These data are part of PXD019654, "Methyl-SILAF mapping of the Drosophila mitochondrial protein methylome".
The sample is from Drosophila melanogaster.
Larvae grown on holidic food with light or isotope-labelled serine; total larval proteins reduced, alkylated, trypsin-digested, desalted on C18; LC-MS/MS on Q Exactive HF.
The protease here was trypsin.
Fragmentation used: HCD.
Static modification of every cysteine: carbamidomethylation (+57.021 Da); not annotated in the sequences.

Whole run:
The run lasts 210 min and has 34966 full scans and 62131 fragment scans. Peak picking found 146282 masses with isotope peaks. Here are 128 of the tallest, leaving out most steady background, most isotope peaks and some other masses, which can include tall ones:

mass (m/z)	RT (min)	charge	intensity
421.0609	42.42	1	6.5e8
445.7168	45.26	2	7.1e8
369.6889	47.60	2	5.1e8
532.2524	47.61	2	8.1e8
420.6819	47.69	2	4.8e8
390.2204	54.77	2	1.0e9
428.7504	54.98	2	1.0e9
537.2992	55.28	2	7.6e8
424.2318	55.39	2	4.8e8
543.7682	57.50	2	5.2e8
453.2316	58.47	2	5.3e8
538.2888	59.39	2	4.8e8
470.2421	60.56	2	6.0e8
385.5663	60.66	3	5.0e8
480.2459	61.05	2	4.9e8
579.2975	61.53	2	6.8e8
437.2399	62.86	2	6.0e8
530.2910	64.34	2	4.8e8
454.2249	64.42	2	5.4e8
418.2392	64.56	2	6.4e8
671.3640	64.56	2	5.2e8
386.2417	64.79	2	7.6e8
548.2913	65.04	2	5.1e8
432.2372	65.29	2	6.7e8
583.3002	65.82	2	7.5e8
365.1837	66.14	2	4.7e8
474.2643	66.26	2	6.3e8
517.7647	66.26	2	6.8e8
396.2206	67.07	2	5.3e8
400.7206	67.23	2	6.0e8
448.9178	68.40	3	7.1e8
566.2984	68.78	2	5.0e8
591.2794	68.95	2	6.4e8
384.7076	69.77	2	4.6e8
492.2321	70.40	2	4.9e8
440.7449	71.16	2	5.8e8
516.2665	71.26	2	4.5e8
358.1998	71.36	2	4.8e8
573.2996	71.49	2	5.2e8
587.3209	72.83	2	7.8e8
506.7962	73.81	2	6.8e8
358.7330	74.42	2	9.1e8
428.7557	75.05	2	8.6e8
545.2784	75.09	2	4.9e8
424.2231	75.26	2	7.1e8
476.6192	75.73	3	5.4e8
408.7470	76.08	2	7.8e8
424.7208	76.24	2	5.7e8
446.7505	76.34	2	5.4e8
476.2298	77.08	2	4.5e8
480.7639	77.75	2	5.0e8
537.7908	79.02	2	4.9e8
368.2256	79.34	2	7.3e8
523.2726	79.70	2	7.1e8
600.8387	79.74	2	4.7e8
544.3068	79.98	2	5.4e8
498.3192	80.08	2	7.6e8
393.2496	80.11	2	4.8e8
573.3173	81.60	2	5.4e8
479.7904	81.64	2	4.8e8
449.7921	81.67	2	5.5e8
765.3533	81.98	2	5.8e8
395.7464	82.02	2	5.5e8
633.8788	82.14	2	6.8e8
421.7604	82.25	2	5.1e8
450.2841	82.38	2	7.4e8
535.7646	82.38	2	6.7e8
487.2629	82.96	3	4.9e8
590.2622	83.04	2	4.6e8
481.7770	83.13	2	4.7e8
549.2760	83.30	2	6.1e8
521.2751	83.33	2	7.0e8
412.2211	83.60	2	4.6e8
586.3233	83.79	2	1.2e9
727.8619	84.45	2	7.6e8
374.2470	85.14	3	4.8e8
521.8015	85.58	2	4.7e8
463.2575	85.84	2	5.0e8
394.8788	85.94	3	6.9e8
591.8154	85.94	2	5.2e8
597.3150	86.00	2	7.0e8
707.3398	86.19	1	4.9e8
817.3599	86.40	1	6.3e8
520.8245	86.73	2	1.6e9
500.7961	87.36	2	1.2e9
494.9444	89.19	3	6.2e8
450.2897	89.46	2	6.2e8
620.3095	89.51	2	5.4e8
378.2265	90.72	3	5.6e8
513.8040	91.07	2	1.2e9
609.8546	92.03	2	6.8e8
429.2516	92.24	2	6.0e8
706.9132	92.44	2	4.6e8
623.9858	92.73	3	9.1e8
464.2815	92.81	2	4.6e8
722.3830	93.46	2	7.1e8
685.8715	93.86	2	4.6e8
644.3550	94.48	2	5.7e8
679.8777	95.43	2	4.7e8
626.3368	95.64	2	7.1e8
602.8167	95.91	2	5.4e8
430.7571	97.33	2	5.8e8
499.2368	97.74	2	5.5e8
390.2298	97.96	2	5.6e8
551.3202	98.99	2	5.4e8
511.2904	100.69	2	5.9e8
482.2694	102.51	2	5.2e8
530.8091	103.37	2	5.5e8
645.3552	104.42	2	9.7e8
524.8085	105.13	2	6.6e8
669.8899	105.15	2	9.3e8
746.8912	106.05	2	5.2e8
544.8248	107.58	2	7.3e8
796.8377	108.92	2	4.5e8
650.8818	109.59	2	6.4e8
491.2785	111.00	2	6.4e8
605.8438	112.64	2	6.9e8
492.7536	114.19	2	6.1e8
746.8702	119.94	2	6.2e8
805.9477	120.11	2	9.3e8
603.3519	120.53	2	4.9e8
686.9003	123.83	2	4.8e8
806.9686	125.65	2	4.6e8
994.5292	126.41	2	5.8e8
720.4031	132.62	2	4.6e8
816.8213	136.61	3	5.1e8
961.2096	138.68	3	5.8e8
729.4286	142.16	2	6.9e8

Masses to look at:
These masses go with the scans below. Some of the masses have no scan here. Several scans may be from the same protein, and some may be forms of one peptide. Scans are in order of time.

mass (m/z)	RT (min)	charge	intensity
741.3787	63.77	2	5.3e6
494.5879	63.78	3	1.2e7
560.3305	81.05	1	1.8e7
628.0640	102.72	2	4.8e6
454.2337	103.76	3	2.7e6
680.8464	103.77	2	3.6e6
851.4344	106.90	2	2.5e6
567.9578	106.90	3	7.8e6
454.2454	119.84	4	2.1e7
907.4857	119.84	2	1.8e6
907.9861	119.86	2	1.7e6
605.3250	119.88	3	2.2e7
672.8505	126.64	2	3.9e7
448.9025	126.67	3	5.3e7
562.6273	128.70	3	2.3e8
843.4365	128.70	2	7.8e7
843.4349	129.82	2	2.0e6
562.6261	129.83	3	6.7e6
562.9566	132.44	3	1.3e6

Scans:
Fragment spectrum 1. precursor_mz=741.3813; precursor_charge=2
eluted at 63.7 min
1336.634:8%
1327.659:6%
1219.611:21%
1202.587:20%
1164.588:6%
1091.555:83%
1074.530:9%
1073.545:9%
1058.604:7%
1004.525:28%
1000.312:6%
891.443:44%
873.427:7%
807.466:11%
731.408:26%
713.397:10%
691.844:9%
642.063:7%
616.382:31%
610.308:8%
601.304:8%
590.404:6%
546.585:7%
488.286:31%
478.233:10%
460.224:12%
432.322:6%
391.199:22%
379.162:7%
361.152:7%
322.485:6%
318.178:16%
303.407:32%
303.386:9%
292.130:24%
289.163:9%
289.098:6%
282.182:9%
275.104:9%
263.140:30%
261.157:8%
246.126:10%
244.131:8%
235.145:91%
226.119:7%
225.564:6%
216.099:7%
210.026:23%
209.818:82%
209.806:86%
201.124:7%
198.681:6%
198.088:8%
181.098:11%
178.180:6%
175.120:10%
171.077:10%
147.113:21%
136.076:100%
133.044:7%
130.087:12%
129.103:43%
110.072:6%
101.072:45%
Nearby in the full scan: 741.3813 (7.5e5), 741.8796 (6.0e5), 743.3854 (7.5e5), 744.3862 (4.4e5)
Proposed peptides:
  VYQSLCDKGLGNK: 99%
Fragment matches:
147.11  y1
261.16  y2
318.18  y3
488.29  y5
616.38  y6
731.41  y7
891.44  y8
1004.53  y9
1091.56  y10
1219.61  y11
610.31  y11^2
691.84  y12^2
263.14  b2
391.20  b3
478.23  b4
1164.59  b10
129.10  y1-H2O
130.09  y1-NH3
244.13  y2-NH3
713.40  y7-H2O
873.43  y8-H2O
1073.55  y10-H2O
1074.53  y10-NH3
1202.59  y11-NH3
601.30  y11-H2O^2
460.22  b4-H2O
235.15  a2
198.09  internal-QS-H2O
201.12  internal-SL
216.10  internal-QS
292.13  internal-YQ
361.15  internal-YQS-H2O
379.16  internal-YQS
101.07  Q immonium
133.04  C(cam) immonium
136.08  Y immonium

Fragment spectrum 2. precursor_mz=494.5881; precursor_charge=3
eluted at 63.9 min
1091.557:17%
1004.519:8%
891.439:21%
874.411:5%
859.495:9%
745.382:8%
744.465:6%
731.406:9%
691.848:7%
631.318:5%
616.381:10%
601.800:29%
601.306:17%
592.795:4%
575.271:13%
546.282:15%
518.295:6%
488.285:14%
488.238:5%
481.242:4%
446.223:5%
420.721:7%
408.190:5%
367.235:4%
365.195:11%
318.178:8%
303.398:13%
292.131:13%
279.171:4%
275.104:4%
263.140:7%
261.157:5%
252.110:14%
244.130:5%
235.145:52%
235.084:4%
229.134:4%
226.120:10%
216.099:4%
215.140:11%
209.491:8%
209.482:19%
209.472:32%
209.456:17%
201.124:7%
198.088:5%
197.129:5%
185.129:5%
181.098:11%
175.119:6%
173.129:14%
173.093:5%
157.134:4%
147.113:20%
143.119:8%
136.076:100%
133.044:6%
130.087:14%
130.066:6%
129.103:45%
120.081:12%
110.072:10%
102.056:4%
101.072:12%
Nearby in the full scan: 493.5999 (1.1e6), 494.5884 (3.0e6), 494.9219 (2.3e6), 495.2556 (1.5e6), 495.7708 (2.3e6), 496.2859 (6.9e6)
The same neutral mass as scan 1, at another charge and at about the same time. Recurring here: that scan's y3, y5, y6, y7, y8, y9, y10 and y12^2.
Proposed peptides:
  VYQSLCDKGLGNK: 99%
Fragment matches:
147.11  y1
261.16  y2
318.18  y3
488.29  y5
616.38  y6
731.41  y7
891.44  y8
446.22  y8^2
1004.52  y9
1091.56  y10
546.28  y10^2
691.85  y12^2
263.14  b2
129.10  y1-H2O
130.09  y1-NH3
244.13  y2-NH3
874.41  y8-NH3
601.31  y11-H2O^2
601.80  y11-NH3^2
235.15  a2
173.13  internal-SL-CO
198.09  internal-QS-H2O
201.12  internal-SL
216.10  internal-QS
292.13  internal-YQ
101.07  Q immonium
133.04  C(cam) immonium
136.08  Y immonium

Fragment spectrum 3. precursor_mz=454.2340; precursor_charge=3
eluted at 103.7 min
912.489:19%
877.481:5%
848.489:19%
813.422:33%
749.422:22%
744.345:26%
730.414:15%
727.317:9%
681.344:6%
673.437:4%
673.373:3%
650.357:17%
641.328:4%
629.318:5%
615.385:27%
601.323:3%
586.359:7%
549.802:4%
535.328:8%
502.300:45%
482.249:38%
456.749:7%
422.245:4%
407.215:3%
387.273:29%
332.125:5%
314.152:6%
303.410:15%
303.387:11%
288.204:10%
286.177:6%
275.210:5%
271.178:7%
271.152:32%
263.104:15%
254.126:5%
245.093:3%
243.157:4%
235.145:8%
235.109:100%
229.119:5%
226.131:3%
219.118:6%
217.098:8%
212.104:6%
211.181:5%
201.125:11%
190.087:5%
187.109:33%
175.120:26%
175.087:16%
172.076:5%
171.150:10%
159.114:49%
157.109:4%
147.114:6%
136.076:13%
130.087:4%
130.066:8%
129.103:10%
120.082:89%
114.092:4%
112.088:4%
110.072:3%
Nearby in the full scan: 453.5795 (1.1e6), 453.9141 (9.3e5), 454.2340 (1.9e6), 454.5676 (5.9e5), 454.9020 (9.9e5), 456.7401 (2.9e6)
Proposed peptides:
  DFSVVYDLM(ox)KK: 99%
Fragment matches:
147.11  y1
275.21  y2
422.25  y3
535.33  y4
650.36  y5
813.42  y6
407.22  y6^2
912.49  y7
456.75  y7^2
549.80  y9^2
263.10  b2
129.10  y1-H2O
130.09  y1-NH3
586.36  y5-CH4SO
749.42  y6-CH4SO
848.49  y7-CH4SO
245.09  b2-H2O
332.13  b3-H2O
235.11  a2
286.18  internal-SVV
120.08  F immonium
136.08  Y immonium
Likely also present: RNPNFDLDVLR (3+, m/z 453.58): y1 175.12, b2 271.15, y2 288.20, y3 387.27, b4 482.25, y4 502.30, y5 615.39, b5 629.32, y6 730.41, b6 744.35, y7 877.48

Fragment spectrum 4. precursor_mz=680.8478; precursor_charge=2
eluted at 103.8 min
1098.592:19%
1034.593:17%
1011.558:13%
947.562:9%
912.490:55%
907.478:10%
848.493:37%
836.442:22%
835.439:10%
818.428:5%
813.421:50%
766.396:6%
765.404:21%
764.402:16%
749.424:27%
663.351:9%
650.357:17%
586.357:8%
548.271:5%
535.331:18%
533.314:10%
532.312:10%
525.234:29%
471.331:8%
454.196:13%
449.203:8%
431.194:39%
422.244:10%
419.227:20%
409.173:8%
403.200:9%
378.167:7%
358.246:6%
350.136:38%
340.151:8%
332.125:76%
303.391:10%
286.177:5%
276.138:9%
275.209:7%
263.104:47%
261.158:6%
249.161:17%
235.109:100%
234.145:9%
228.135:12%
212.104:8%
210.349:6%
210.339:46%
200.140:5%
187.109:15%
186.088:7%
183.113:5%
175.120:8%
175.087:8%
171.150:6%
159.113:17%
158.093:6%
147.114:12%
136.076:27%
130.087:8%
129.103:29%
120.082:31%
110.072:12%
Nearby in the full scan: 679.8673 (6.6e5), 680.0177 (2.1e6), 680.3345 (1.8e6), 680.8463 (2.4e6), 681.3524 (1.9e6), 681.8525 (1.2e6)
Same neutral mass as scan 3, in a different charge state and at about the same time. Shared peaks include scan 3's b2, y1, y2, y3, y4, y5, y6 and y7.
Proposed peptides:
  DFSVVYDLM(ox)KK: 99%
Fragment matches:
147.11  y1
275.21  y2
422.24  y3
535.33  y4
650.36  y5
813.42  y6
912.49  y7
1011.56  y8
1098.59  y9
263.10  b2
350.14  b3
449.20  b4
548.27  b5
129.10  y1-H2O
130.09  y1-NH3
358.25  y3-CH4SO
471.33  y4-CH4SO
586.36  y5-CH4SO
749.42  y6-CH4SO
848.49  y7-CH4SO
947.56  y8-CH4SO
1034.59  y9-CH4SO
332.13  b3-H2O
431.19  b4-H2O
235.11  a2
159.11  internal-SV-CO
187.11  internal-SV
276.14  internal-M(ox)K
286.18  internal-SVV
378.17  internal-VYD
120.08  F immonium
136.08  Y immonium

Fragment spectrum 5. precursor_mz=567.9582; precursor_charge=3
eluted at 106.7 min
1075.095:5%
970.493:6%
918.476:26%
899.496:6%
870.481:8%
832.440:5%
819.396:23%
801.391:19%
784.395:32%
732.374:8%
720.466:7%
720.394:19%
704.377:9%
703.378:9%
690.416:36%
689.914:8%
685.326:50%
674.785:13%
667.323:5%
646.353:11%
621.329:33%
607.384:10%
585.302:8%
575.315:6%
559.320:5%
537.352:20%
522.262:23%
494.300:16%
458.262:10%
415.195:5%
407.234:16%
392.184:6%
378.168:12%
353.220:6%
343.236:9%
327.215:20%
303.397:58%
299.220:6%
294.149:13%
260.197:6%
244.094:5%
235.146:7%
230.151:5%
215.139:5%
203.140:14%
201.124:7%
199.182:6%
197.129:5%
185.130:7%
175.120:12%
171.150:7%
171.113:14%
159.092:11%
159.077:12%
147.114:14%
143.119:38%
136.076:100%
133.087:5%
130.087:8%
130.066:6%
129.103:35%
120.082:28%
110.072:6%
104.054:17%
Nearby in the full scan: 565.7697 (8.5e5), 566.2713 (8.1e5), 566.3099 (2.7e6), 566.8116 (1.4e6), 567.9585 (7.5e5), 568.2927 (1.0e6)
Proposed peptides:
  GLGNKDFSVVYDLM(ox)K: 99%
Fragment matches:
147.11  y1
294.15  y2
407.23  y3
522.26  y4
685.33  y5
784.40  y6
970.49  y8
171.11  b2
585.30  b6
732.37  b7
819.40  b8
918.48  b9
129.10  y1-H2O
130.09  y1-NH3
230.15  y2-CH4SO
343.24  y3-CH4SO
458.26  y4-CH4SO
621.33  y5-CH4SO
720.39  y6-CH4SO
801.39  b8-H2O
143.12  a2
704.38  a7
378.17  internal-VYD
392.18  internal-YDL
415.20  internal-GNKD
104.05  M immonium
120.08  F immonium
136.08  Y immonium

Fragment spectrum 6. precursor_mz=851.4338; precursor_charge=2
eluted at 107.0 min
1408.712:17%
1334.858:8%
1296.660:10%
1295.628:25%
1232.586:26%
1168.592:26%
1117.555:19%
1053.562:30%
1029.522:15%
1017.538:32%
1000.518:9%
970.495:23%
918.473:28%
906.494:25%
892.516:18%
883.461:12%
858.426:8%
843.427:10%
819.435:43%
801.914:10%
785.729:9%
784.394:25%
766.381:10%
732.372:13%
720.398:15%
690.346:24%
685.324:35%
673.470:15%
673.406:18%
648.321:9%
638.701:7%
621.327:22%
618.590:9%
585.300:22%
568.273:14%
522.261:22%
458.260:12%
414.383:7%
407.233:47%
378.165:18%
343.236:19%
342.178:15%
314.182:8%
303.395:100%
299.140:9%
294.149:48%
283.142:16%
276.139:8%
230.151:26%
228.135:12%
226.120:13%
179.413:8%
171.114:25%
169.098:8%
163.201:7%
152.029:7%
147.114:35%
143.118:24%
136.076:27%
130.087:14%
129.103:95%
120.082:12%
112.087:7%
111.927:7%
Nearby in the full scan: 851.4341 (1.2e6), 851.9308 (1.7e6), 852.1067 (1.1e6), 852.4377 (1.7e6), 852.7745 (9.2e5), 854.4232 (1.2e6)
The same neutral mass as scan 5, in a different charge state and at about the same time. The peaks in common include that scan's b9, y1, y2, y3, y4, y5, y6 and y8.
Proposed peptides:
  GLGNKDFSVVYDLM(ox)K: 99%
Fragment matches:
147.11  y1
294.15  y2
407.23  y3
522.26  y4
685.32  y5
784.39  y6
883.46  y7
970.50  y8
1117.56  y9
1232.59  y10
766.38  y13^2
171.11  b2
228.14  b3
342.18  b4
585.30  b6
732.37  b7
918.47  b9
1017.54  b10
1295.63  b12
648.32  b12^2
1408.71  b13
129.10  y1-H2O
130.09  y1-NH3
230.15  y2-CH4SO
276.14  y2-H2O
343.24  y3-CH4SO
458.26  y4-CH4SO
621.33  y5-CH4SO
720.40  y6-CH4SO
906.49  y8-CH4SO
1053.56  y9-CH4SO
1168.59  y10-CH4SO
568.27  b6-NH3
1000.52  b10-NH3
143.12  a2
314.18  a4
819.44  precursor-CH4SO^2
378.17  internal-VYD
120.08  F immonium
136.08  Y immonium

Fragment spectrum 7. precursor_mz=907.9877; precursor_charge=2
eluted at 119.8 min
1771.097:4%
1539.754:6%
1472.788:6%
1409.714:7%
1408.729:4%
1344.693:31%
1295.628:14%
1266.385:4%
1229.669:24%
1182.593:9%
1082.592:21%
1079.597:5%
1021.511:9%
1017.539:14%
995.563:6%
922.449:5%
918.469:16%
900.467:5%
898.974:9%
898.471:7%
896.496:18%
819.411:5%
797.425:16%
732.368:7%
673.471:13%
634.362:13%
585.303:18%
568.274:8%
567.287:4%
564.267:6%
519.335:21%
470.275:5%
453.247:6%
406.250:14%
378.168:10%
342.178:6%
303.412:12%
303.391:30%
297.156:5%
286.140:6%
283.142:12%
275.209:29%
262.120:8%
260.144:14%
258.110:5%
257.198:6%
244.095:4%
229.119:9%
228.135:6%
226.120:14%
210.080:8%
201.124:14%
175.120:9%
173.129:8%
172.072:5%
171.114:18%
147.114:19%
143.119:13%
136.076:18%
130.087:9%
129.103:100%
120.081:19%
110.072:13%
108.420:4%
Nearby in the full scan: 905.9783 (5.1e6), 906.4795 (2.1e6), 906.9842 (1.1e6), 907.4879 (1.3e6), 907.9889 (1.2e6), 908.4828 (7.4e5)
Proposed peptides:
  GLGNKDFSVVYDLMKK via the M+1 peak: 99%
Fragment matches:
147.11  y1
275.21  y2
406.25  y3
519.34  y4
634.36  y5
797.43  y6
896.50  y7
995.56  y8
1082.59  y9
1229.67  y10
1344.69  y11
1472.79  y12
171.11  b2
228.14  b3
342.18  b4
470.28  b5
585.30  b6
732.37  b7
819.41  b8
918.47  b9
1017.54  b10
1295.63  b12
1408.73  b13
1539.75  b14
129.10  y1-H2O
130.09  y1-NH3
257.20  y2-H2O
453.25  b5-NH3
567.29  b6-H2O
568.27  b6-NH3
900.47  b9-H2O
143.12  a2
898.47  precursor-H2O^2
898.97  precursor-NH3^2
172.07  internal-GN
201.12  internal-DL-CO
229.12  internal-DL
260.14  internal-MK
378.17  internal-VYD
120.08  F immonium
136.08  Y immonium

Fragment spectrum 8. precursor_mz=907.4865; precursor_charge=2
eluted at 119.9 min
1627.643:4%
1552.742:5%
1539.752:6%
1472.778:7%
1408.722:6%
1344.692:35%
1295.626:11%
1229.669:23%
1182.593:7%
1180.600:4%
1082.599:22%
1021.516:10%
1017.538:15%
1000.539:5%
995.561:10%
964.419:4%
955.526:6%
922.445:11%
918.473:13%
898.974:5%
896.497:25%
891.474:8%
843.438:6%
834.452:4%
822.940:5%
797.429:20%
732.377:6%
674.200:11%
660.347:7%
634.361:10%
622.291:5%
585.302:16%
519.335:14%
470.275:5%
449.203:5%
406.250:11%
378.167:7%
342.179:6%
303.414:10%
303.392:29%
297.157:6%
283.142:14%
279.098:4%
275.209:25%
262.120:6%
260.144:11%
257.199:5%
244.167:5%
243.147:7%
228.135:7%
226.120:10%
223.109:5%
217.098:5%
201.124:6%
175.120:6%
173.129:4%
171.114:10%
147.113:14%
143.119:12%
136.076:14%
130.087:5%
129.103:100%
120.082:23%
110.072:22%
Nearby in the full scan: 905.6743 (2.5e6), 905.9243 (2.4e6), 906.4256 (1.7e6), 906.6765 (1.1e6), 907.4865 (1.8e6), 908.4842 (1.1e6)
Relative to scan 6, this peptide measures about 112.11 Da heavier. Shared peaks include scan 6's b4, b6, b7, b9, b10, b12, b13 and y1. Moved by the same mass: that scan's y2 to 406.25 (y3 here), y3 to 519.34 (y4 here), y4 to 634.36 (y5 here), y5 to 797.43 (y6 here), y6 to 896.50 (y7 here).
Proposed peptides:
  GLGNKDFSVVYDLMKK: 99%
Fragment matches:
147.11  y1
275.21  y2
406.25  y3
519.34  y4
634.36  y5
797.43  y6
896.50  y7
995.56  y8
1082.60  y9
1229.67  y10
1344.69  y11
1472.78  y12
171.11  b2
228.14  b3
342.18  b4
470.28  b5
585.30  b6
732.38  b7
918.47  b9
1017.54  b10
1180.60  b11
1295.63  b12
1408.72  b13
1539.75  b14
129.10  y1-H2O
130.09  y1-NH3
257.20  y2-H2O
143.12  a2
898.97  precursor-NH3^2
243.15  internal-NK
260.14  internal-MK
279.10  internal-YD
378.17  internal-VYD
449.20  internal-DFSV
120.08  F immonium
136.08  Y immonium

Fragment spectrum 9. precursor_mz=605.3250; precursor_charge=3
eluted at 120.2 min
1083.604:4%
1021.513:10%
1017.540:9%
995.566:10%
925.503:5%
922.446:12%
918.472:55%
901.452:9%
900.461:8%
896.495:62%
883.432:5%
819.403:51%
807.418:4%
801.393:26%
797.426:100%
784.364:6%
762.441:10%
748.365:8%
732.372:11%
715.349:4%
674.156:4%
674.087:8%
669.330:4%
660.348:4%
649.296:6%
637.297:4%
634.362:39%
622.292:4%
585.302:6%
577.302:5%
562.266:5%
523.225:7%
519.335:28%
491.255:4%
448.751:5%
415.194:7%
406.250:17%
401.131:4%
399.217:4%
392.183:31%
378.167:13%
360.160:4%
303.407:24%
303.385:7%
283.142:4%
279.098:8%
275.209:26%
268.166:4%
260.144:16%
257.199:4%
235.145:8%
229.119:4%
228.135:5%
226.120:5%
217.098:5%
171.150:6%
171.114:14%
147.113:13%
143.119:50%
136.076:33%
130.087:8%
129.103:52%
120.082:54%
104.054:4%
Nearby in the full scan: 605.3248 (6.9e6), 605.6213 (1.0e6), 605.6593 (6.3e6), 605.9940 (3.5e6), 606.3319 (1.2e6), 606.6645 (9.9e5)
Same neutral mass as scan 8, in a different charge state and at about the same time. Recurring here: scan 8's y1, y2, y3, y4, y5, y6, y7 and y8.
Proposed peptides:
  GLGNKDFSVVYDLMKK: 99%
Fragment matches:
147.11  y1
275.21  y2
406.25  y3
519.34  y4
634.36  y5
797.43  y6
399.22  y6^2
896.50  y7
448.75  y7^2
995.57  y8
171.11  b2
228.14  b3
585.30  b6
732.37  b7
819.40  b8
918.47  b9
1017.54  b10
129.10  y1-H2O
130.09  y1-NH3
257.20  y2-H2O
715.35  b7-NH3
801.39  b8-H2O
900.46  b9-H2O
901.45  b9-NH3
143.12  a2
229.12  internal-DL
260.14  internal-MK
279.10  internal-YD
360.16  internal-DLM
378.17  internal-VYD
392.18  internal-YDL
415.19  internal-GNKD
491.26  internal-VYDL
523.23  internal-YDLM
104.05  M immonium
120.08  F immonium
136.08  Y immonium

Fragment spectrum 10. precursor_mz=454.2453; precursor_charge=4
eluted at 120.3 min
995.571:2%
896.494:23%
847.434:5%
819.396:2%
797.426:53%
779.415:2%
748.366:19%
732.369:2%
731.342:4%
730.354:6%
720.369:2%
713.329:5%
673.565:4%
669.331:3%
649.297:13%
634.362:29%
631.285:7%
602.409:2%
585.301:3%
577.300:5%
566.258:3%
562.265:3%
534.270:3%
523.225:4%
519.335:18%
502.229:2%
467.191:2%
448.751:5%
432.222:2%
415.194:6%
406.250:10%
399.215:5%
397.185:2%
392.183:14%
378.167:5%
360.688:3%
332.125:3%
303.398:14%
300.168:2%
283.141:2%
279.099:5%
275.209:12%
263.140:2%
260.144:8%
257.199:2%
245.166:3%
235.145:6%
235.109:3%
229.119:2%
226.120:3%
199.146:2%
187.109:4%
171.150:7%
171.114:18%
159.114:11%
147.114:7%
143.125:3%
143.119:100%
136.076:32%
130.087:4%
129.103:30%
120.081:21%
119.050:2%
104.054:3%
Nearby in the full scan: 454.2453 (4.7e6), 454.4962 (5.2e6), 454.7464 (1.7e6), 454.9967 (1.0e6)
The same neutral mass as scan 9, in a different charge state and at about the same time. Shared peaks include that scan's y3, y4, y5, y6, y6^2, y7, y7^2 and y8.
Proposed peptides:
  GLGNKDFSVVYDLMKK: 99%
Fragment matches:
147.11  y1
275.21  y2
406.25  y3
519.34  y4
634.36  y5
797.43  y6
399.22  y6^2
896.49  y7
448.75  y7^2
995.57  y8
171.11  b2
585.30  b6
732.37  b7
819.40  b8
129.10  y1-H2O
130.09  y1-NH3
257.20  y2-H2O
779.42  y6-H2O
143.12  a2
159.11  internal-SV-CO
171.15  internal-VV-CO
187.11  internal-SV
199.15  internal-VV
229.12  internal-DL
235.11  internal-FS
235.15  internal-VY-CO
260.14  internal-MK
263.14  internal-VY
279.10  internal-YD
300.17  internal-GNK
378.17  internal-VYD
392.18  internal-YDL
415.19  internal-GNKD
523.23  internal-YDLM
104.05  M immonium
120.08  F immonium
136.08  Y immonium

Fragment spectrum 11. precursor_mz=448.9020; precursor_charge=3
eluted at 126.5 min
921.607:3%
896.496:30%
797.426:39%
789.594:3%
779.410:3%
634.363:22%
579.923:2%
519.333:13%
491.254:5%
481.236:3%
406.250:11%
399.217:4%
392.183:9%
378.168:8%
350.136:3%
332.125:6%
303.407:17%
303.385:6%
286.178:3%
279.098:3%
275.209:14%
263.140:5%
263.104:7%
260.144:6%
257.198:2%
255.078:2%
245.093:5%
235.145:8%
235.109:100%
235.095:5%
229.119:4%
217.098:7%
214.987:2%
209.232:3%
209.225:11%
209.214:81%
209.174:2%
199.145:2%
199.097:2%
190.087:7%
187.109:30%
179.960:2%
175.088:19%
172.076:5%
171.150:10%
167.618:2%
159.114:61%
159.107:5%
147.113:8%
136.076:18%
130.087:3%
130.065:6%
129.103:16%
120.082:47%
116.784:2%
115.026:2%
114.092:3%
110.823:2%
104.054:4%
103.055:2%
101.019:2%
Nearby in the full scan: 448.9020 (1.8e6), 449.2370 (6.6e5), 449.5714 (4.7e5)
Compared with scan 3, this peptide measures about 16.00 Da lighter. The peaks in common include that scan's b2, y1 and y2. Moved by the same mass, divided by the ion's charge: scan 3's y3 to 406.25, y4 to 519.33, y5 to 634.36, y6 to 797.43, y6^2 to 399.22.
Proposed peptides:
  DFSVVYDLMKK: 99%
Fragment matches:
147.11  y1
275.21  y2
406.25  y3
519.33  y4
634.36  y5
797.43  y6
399.22  y6^2
896.50  y7
263.10  b2
350.14  b3
129.10  y1-H2O
130.09  y1-NH3
257.20  y2-H2O
779.41  y6-H2O
245.09  b2-H2O
332.13  b3-H2O
235.11  a2
159.11  internal-SV-CO
171.15  internal-VV-CO
187.11  internal-SV
199.15  internal-VV
229.12  internal-DL
235.15  internal-VY-CO
260.14  internal-MK
263.14  internal-VY
279.10  internal-YD
286.18  internal-SVV
378.17  internal-VYD
392.18  internal-YDL
491.25  internal-VYDL
104.05  M immonium
120.08  F immonium
136.08  Y immonium

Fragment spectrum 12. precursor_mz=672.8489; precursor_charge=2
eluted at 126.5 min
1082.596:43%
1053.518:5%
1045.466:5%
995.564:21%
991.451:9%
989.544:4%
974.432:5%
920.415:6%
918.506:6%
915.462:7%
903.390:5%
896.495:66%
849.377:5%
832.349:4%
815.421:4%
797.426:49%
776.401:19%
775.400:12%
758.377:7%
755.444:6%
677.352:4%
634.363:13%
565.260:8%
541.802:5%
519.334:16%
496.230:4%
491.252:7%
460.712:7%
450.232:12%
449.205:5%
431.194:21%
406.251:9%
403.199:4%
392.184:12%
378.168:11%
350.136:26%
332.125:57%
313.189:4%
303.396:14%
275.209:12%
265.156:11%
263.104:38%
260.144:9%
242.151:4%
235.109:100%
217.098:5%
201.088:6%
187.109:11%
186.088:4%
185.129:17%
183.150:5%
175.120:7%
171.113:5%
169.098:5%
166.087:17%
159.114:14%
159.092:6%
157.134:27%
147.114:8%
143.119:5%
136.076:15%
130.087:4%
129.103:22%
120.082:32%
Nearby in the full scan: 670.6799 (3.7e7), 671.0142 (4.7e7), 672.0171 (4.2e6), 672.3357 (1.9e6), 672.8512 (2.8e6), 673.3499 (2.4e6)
The same neutral mass as scan 11, in a different charge state and at about the same time. The peaks in common include scan 11's b3, y1, y2, y3, y4, y5, y6 and y7.
Proposed peptides:
  DFSVVYDLMKK: 99%
Fragment matches:
147.11  y1
275.21  y2
406.25  y3
519.33  y4
634.36  y5
797.43  y6
896.50  y7
995.56  y8
1082.60  y9
541.80  y9^2
263.10  b2
350.14  b3
449.21  b4
129.10  y1-H2O
130.09  y1-NH3
332.13  b3-H2O
431.19  b4-H2O
235.11  a2
159.11  internal-SV-CO
169.10  internal-SV-H2O
187.11  internal-SV
260.14  internal-MK
378.17  internal-VYD
392.18  internal-YDL
491.25  internal-VYDL
120.08  F immonium
136.08  Y immonium

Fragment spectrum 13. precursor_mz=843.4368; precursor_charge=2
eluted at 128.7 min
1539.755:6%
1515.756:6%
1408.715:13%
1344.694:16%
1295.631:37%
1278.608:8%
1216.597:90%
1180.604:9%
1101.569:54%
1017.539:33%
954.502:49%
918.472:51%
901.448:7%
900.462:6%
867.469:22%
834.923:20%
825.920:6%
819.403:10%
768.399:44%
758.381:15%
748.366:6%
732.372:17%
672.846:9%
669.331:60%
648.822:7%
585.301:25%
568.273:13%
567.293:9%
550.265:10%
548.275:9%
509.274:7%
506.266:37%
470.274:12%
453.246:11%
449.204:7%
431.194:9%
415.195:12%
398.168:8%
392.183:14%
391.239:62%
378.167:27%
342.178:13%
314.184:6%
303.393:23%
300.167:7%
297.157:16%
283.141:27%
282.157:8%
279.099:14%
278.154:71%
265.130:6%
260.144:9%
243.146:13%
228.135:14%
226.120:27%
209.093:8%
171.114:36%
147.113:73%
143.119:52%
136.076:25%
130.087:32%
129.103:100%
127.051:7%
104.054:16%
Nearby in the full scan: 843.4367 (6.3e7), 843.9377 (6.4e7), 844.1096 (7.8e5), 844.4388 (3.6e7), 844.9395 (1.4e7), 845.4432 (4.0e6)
Compared with scan 5, this peptide measures about 15.99 Da lighter. Recurring here: scan 5's b2, b6, b7, b8, b9 and y1. Moved by the same mass: scan 5's y2 to 278.15, y3 to 391.24, y4 to 506.27, y5 to 669.33, y6 to 768.40.
Proposed peptides:
  GLGNKDFSVVYDLMK: 99%
Fragment matches:
147.11  y1
278.15  y2
391.24  y3
506.27  y4
669.33  y5
768.40  y6
867.47  y7
954.50  y8
1101.57  y9
1216.60  y10
1344.69  y11
672.85  y11^2
1515.76  y13
758.38  y13^2
171.11  b2
228.14  b3
342.18  b4
470.27  b5
585.30  b6
732.37  b7
819.40  b8
918.47  b9
1017.54  b10
509.27  b10^2
1180.60  b11
1295.63  b12
1408.72  b13
1539.76  b14
129.10  y1-H2O
130.09  y1-NH3
260.14  y2-H2O
453.25  b5-NH3
567.29  b6-H2O
568.27  b6-NH3
900.46  b9-H2O
901.45  b9-NH3
1278.61  b12-NH3
143.12  a2
314.18  a4
834.92  precursor-NH3^2
243.15  internal-NK
279.10  internal-YD
300.17  internal-GNK
378.17  internal-VYD
392.18  internal-YDL
415.20  internal-GNKD
449.20  internal-DFSV
104.05  M immonium
136.08  Y immonium

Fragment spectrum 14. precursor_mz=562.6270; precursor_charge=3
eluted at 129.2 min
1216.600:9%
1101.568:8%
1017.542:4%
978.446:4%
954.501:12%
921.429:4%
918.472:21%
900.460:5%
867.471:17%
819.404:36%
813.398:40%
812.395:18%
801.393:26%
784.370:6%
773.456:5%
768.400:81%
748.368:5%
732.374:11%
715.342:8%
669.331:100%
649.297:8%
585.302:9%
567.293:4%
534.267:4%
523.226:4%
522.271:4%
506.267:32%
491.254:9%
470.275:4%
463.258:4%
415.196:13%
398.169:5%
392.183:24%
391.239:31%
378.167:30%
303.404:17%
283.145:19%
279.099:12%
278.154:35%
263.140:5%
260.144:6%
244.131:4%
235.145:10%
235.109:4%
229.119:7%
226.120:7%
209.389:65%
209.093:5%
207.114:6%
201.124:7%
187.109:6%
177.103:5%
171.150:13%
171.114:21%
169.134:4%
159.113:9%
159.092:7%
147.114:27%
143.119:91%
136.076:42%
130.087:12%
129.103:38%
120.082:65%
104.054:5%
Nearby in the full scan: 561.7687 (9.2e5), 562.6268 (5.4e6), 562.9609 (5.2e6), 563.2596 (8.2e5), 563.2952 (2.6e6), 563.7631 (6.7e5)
The same neutral mass as scan 13, at another charge. Recurring here: scan 13's y3, y4, y5, y6, y7, y8, y9 and y10.
Proposed peptides:
  GLGNKDFSVVYDLMK: 99%
Fragment matches:
147.11  y1
278.15  y2
391.24  y3
506.27  y4
669.33  y5
768.40  y6
867.47  y7
954.50  y8
1101.57  y9
1216.60  y10
171.11  b2
470.28  b5
585.30  b6
732.37  b7
819.40  b8
918.47  b9
1017.54  b10
129.10  y1-H2O
130.09  y1-NH3
260.14  y2-H2O
567.29  b6-H2O
715.34  b7-NH3
801.39  b8-H2O
900.46  b9-H2O
143.12  a2
159.11  internal-SV-CO
187.11  internal-SV
201.12  internal-DL-CO
207.11  internal-FS-CO
229.12  internal-DL
235.11  internal-FS
235.15  internal-VY-CO
244.13  internal-KD
263.14  internal-VY
279.10  internal-YD
378.17  internal-VYD
392.18  internal-YDL
415.20  internal-GNKD
491.25  internal-VYDL
523.23  internal-YDLM
104.05  M immonium
120.08  F immonium
136.08  Y immonium

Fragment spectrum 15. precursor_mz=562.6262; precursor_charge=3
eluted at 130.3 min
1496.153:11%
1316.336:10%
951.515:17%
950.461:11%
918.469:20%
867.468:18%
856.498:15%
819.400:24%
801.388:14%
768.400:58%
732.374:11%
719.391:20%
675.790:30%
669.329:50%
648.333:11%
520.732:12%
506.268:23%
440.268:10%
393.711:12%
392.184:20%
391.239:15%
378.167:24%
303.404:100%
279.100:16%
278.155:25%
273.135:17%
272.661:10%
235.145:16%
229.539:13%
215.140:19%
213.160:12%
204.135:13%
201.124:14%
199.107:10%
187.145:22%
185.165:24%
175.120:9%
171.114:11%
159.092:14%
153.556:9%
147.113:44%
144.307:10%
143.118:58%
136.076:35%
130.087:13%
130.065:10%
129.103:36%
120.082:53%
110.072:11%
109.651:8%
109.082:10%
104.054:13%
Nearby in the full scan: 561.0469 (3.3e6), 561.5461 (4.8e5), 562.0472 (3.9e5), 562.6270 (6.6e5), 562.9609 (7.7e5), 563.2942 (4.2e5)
Same neutral mass as scan 13, in a different charge state, but 2 min later. The peaks in common include that scan's b9, y1, y2, y3, y4, y5, y6 and y7.
Proposed peptides:
  GLGNKDFSVVYDLMK: 99%
Fragment matches:
147.11  y1
278.16  y2
391.24  y3
506.27  y4
669.33  y5
768.40  y6
867.47  y7
171.11  b2
732.37  b7
819.40  b8
918.47  b9
129.10  y1-H2O
130.09  y1-NH3
801.39  b8-H2O
143.12  a2
279.10  internal-YD
378.17  internal-VYD
392.18  internal-YDL
104.05  M immonium
120.08  F immonium
136.08  Y immonium

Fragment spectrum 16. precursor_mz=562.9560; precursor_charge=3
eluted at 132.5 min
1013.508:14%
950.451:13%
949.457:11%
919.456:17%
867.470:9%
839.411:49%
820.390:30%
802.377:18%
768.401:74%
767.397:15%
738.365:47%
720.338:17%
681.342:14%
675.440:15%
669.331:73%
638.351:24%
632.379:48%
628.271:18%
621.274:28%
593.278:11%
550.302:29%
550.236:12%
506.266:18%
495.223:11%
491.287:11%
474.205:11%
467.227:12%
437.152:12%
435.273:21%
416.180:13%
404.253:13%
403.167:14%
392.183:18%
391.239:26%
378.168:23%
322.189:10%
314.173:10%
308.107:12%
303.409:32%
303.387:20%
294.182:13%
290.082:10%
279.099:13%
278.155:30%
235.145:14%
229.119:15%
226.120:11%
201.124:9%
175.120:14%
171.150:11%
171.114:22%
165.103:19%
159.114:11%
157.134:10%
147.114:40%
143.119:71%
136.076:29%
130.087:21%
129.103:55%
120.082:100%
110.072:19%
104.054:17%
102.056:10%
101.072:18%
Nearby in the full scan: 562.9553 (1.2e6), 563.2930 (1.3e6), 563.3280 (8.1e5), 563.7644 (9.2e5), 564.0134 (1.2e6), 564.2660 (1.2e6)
Compared with scan 14, this peptide measures about 0.99 Da heavier. Recurring here: scan 14's b2, y1, y2, y3, y4, y5, y6 and y7. Moved by the same mass: scan 14's b8 to 820.39, b9 to 919.46.
Proposed peptides:
  GLGN(deam)KDFSVVYDLMK: 85%
Fragment matches:
147.11  y1
278.16  y2
391.24  y3
506.27  y4
669.33  y5
768.40  y6
867.47  y7
171.11  b2
820.39  b8
919.46  b9
129.10  y1-H2O
130.09  y1-NH3
802.38  b8-H2O
143.12  a2
201.12  internal-DL-CO
229.12  internal-DL
279.10  internal-YD
378.17  internal-VYD
392.18  internal-YDL
416.18  internal-GN(deam)KD
104.05  M immonium
120.08  F immonium
136.08  Y immonium

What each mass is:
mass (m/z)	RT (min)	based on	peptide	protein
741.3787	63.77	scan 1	VYQSLCDKGLGNK	Hibadh
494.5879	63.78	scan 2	VYQSLCDKGLGNK	Hibadh
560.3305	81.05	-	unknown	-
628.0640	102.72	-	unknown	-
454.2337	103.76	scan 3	DFSVVYDLM(ox)KK	Hibadh
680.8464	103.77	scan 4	DFSVVYDLM(ox)KK	Hibadh
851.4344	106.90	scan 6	GLGNKDFSVVYDLM(ox)K	Hibadh
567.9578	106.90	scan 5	GLGNKDFSVVYDLM(ox)K	Hibadh
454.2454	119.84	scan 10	GLGNKDFSVVYDLMKK	Hibadh
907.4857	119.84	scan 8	GLGNKDFSVVYDLMKK	Hibadh
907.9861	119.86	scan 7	GLGNKDFSVVYDLMKK via the M+1 peak	Hibadh
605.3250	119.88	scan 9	GLGNKDFSVVYDLMKK	Hibadh
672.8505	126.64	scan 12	DFSVVYDLMKK	Hibadh
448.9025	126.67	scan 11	DFSVVYDLMKK	Hibadh
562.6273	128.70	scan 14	GLGNKDFSVVYDLMK	Hibadh
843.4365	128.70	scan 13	GLGNKDFSVVYDLMK	Hibadh
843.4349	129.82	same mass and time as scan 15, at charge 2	GLGNKDFSVVYDLMK	Hibadh
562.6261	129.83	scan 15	GLGNKDFSVVYDLMK	Hibadh
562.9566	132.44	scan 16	GLGN(deam)KDFSVVYDLMK	Hibadh

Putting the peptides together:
- Scans 1, 2, 3, 4, 5, 6, 7, 8, 9, 10, 11, 12, 13, 14, 15 and 16: 4 peptides of 3-hydroxyisobutyrate dehydrogenase, mitochondrial (Hibadh, Q9V8M5). These scans cover residues 296-319 of its 324 residues.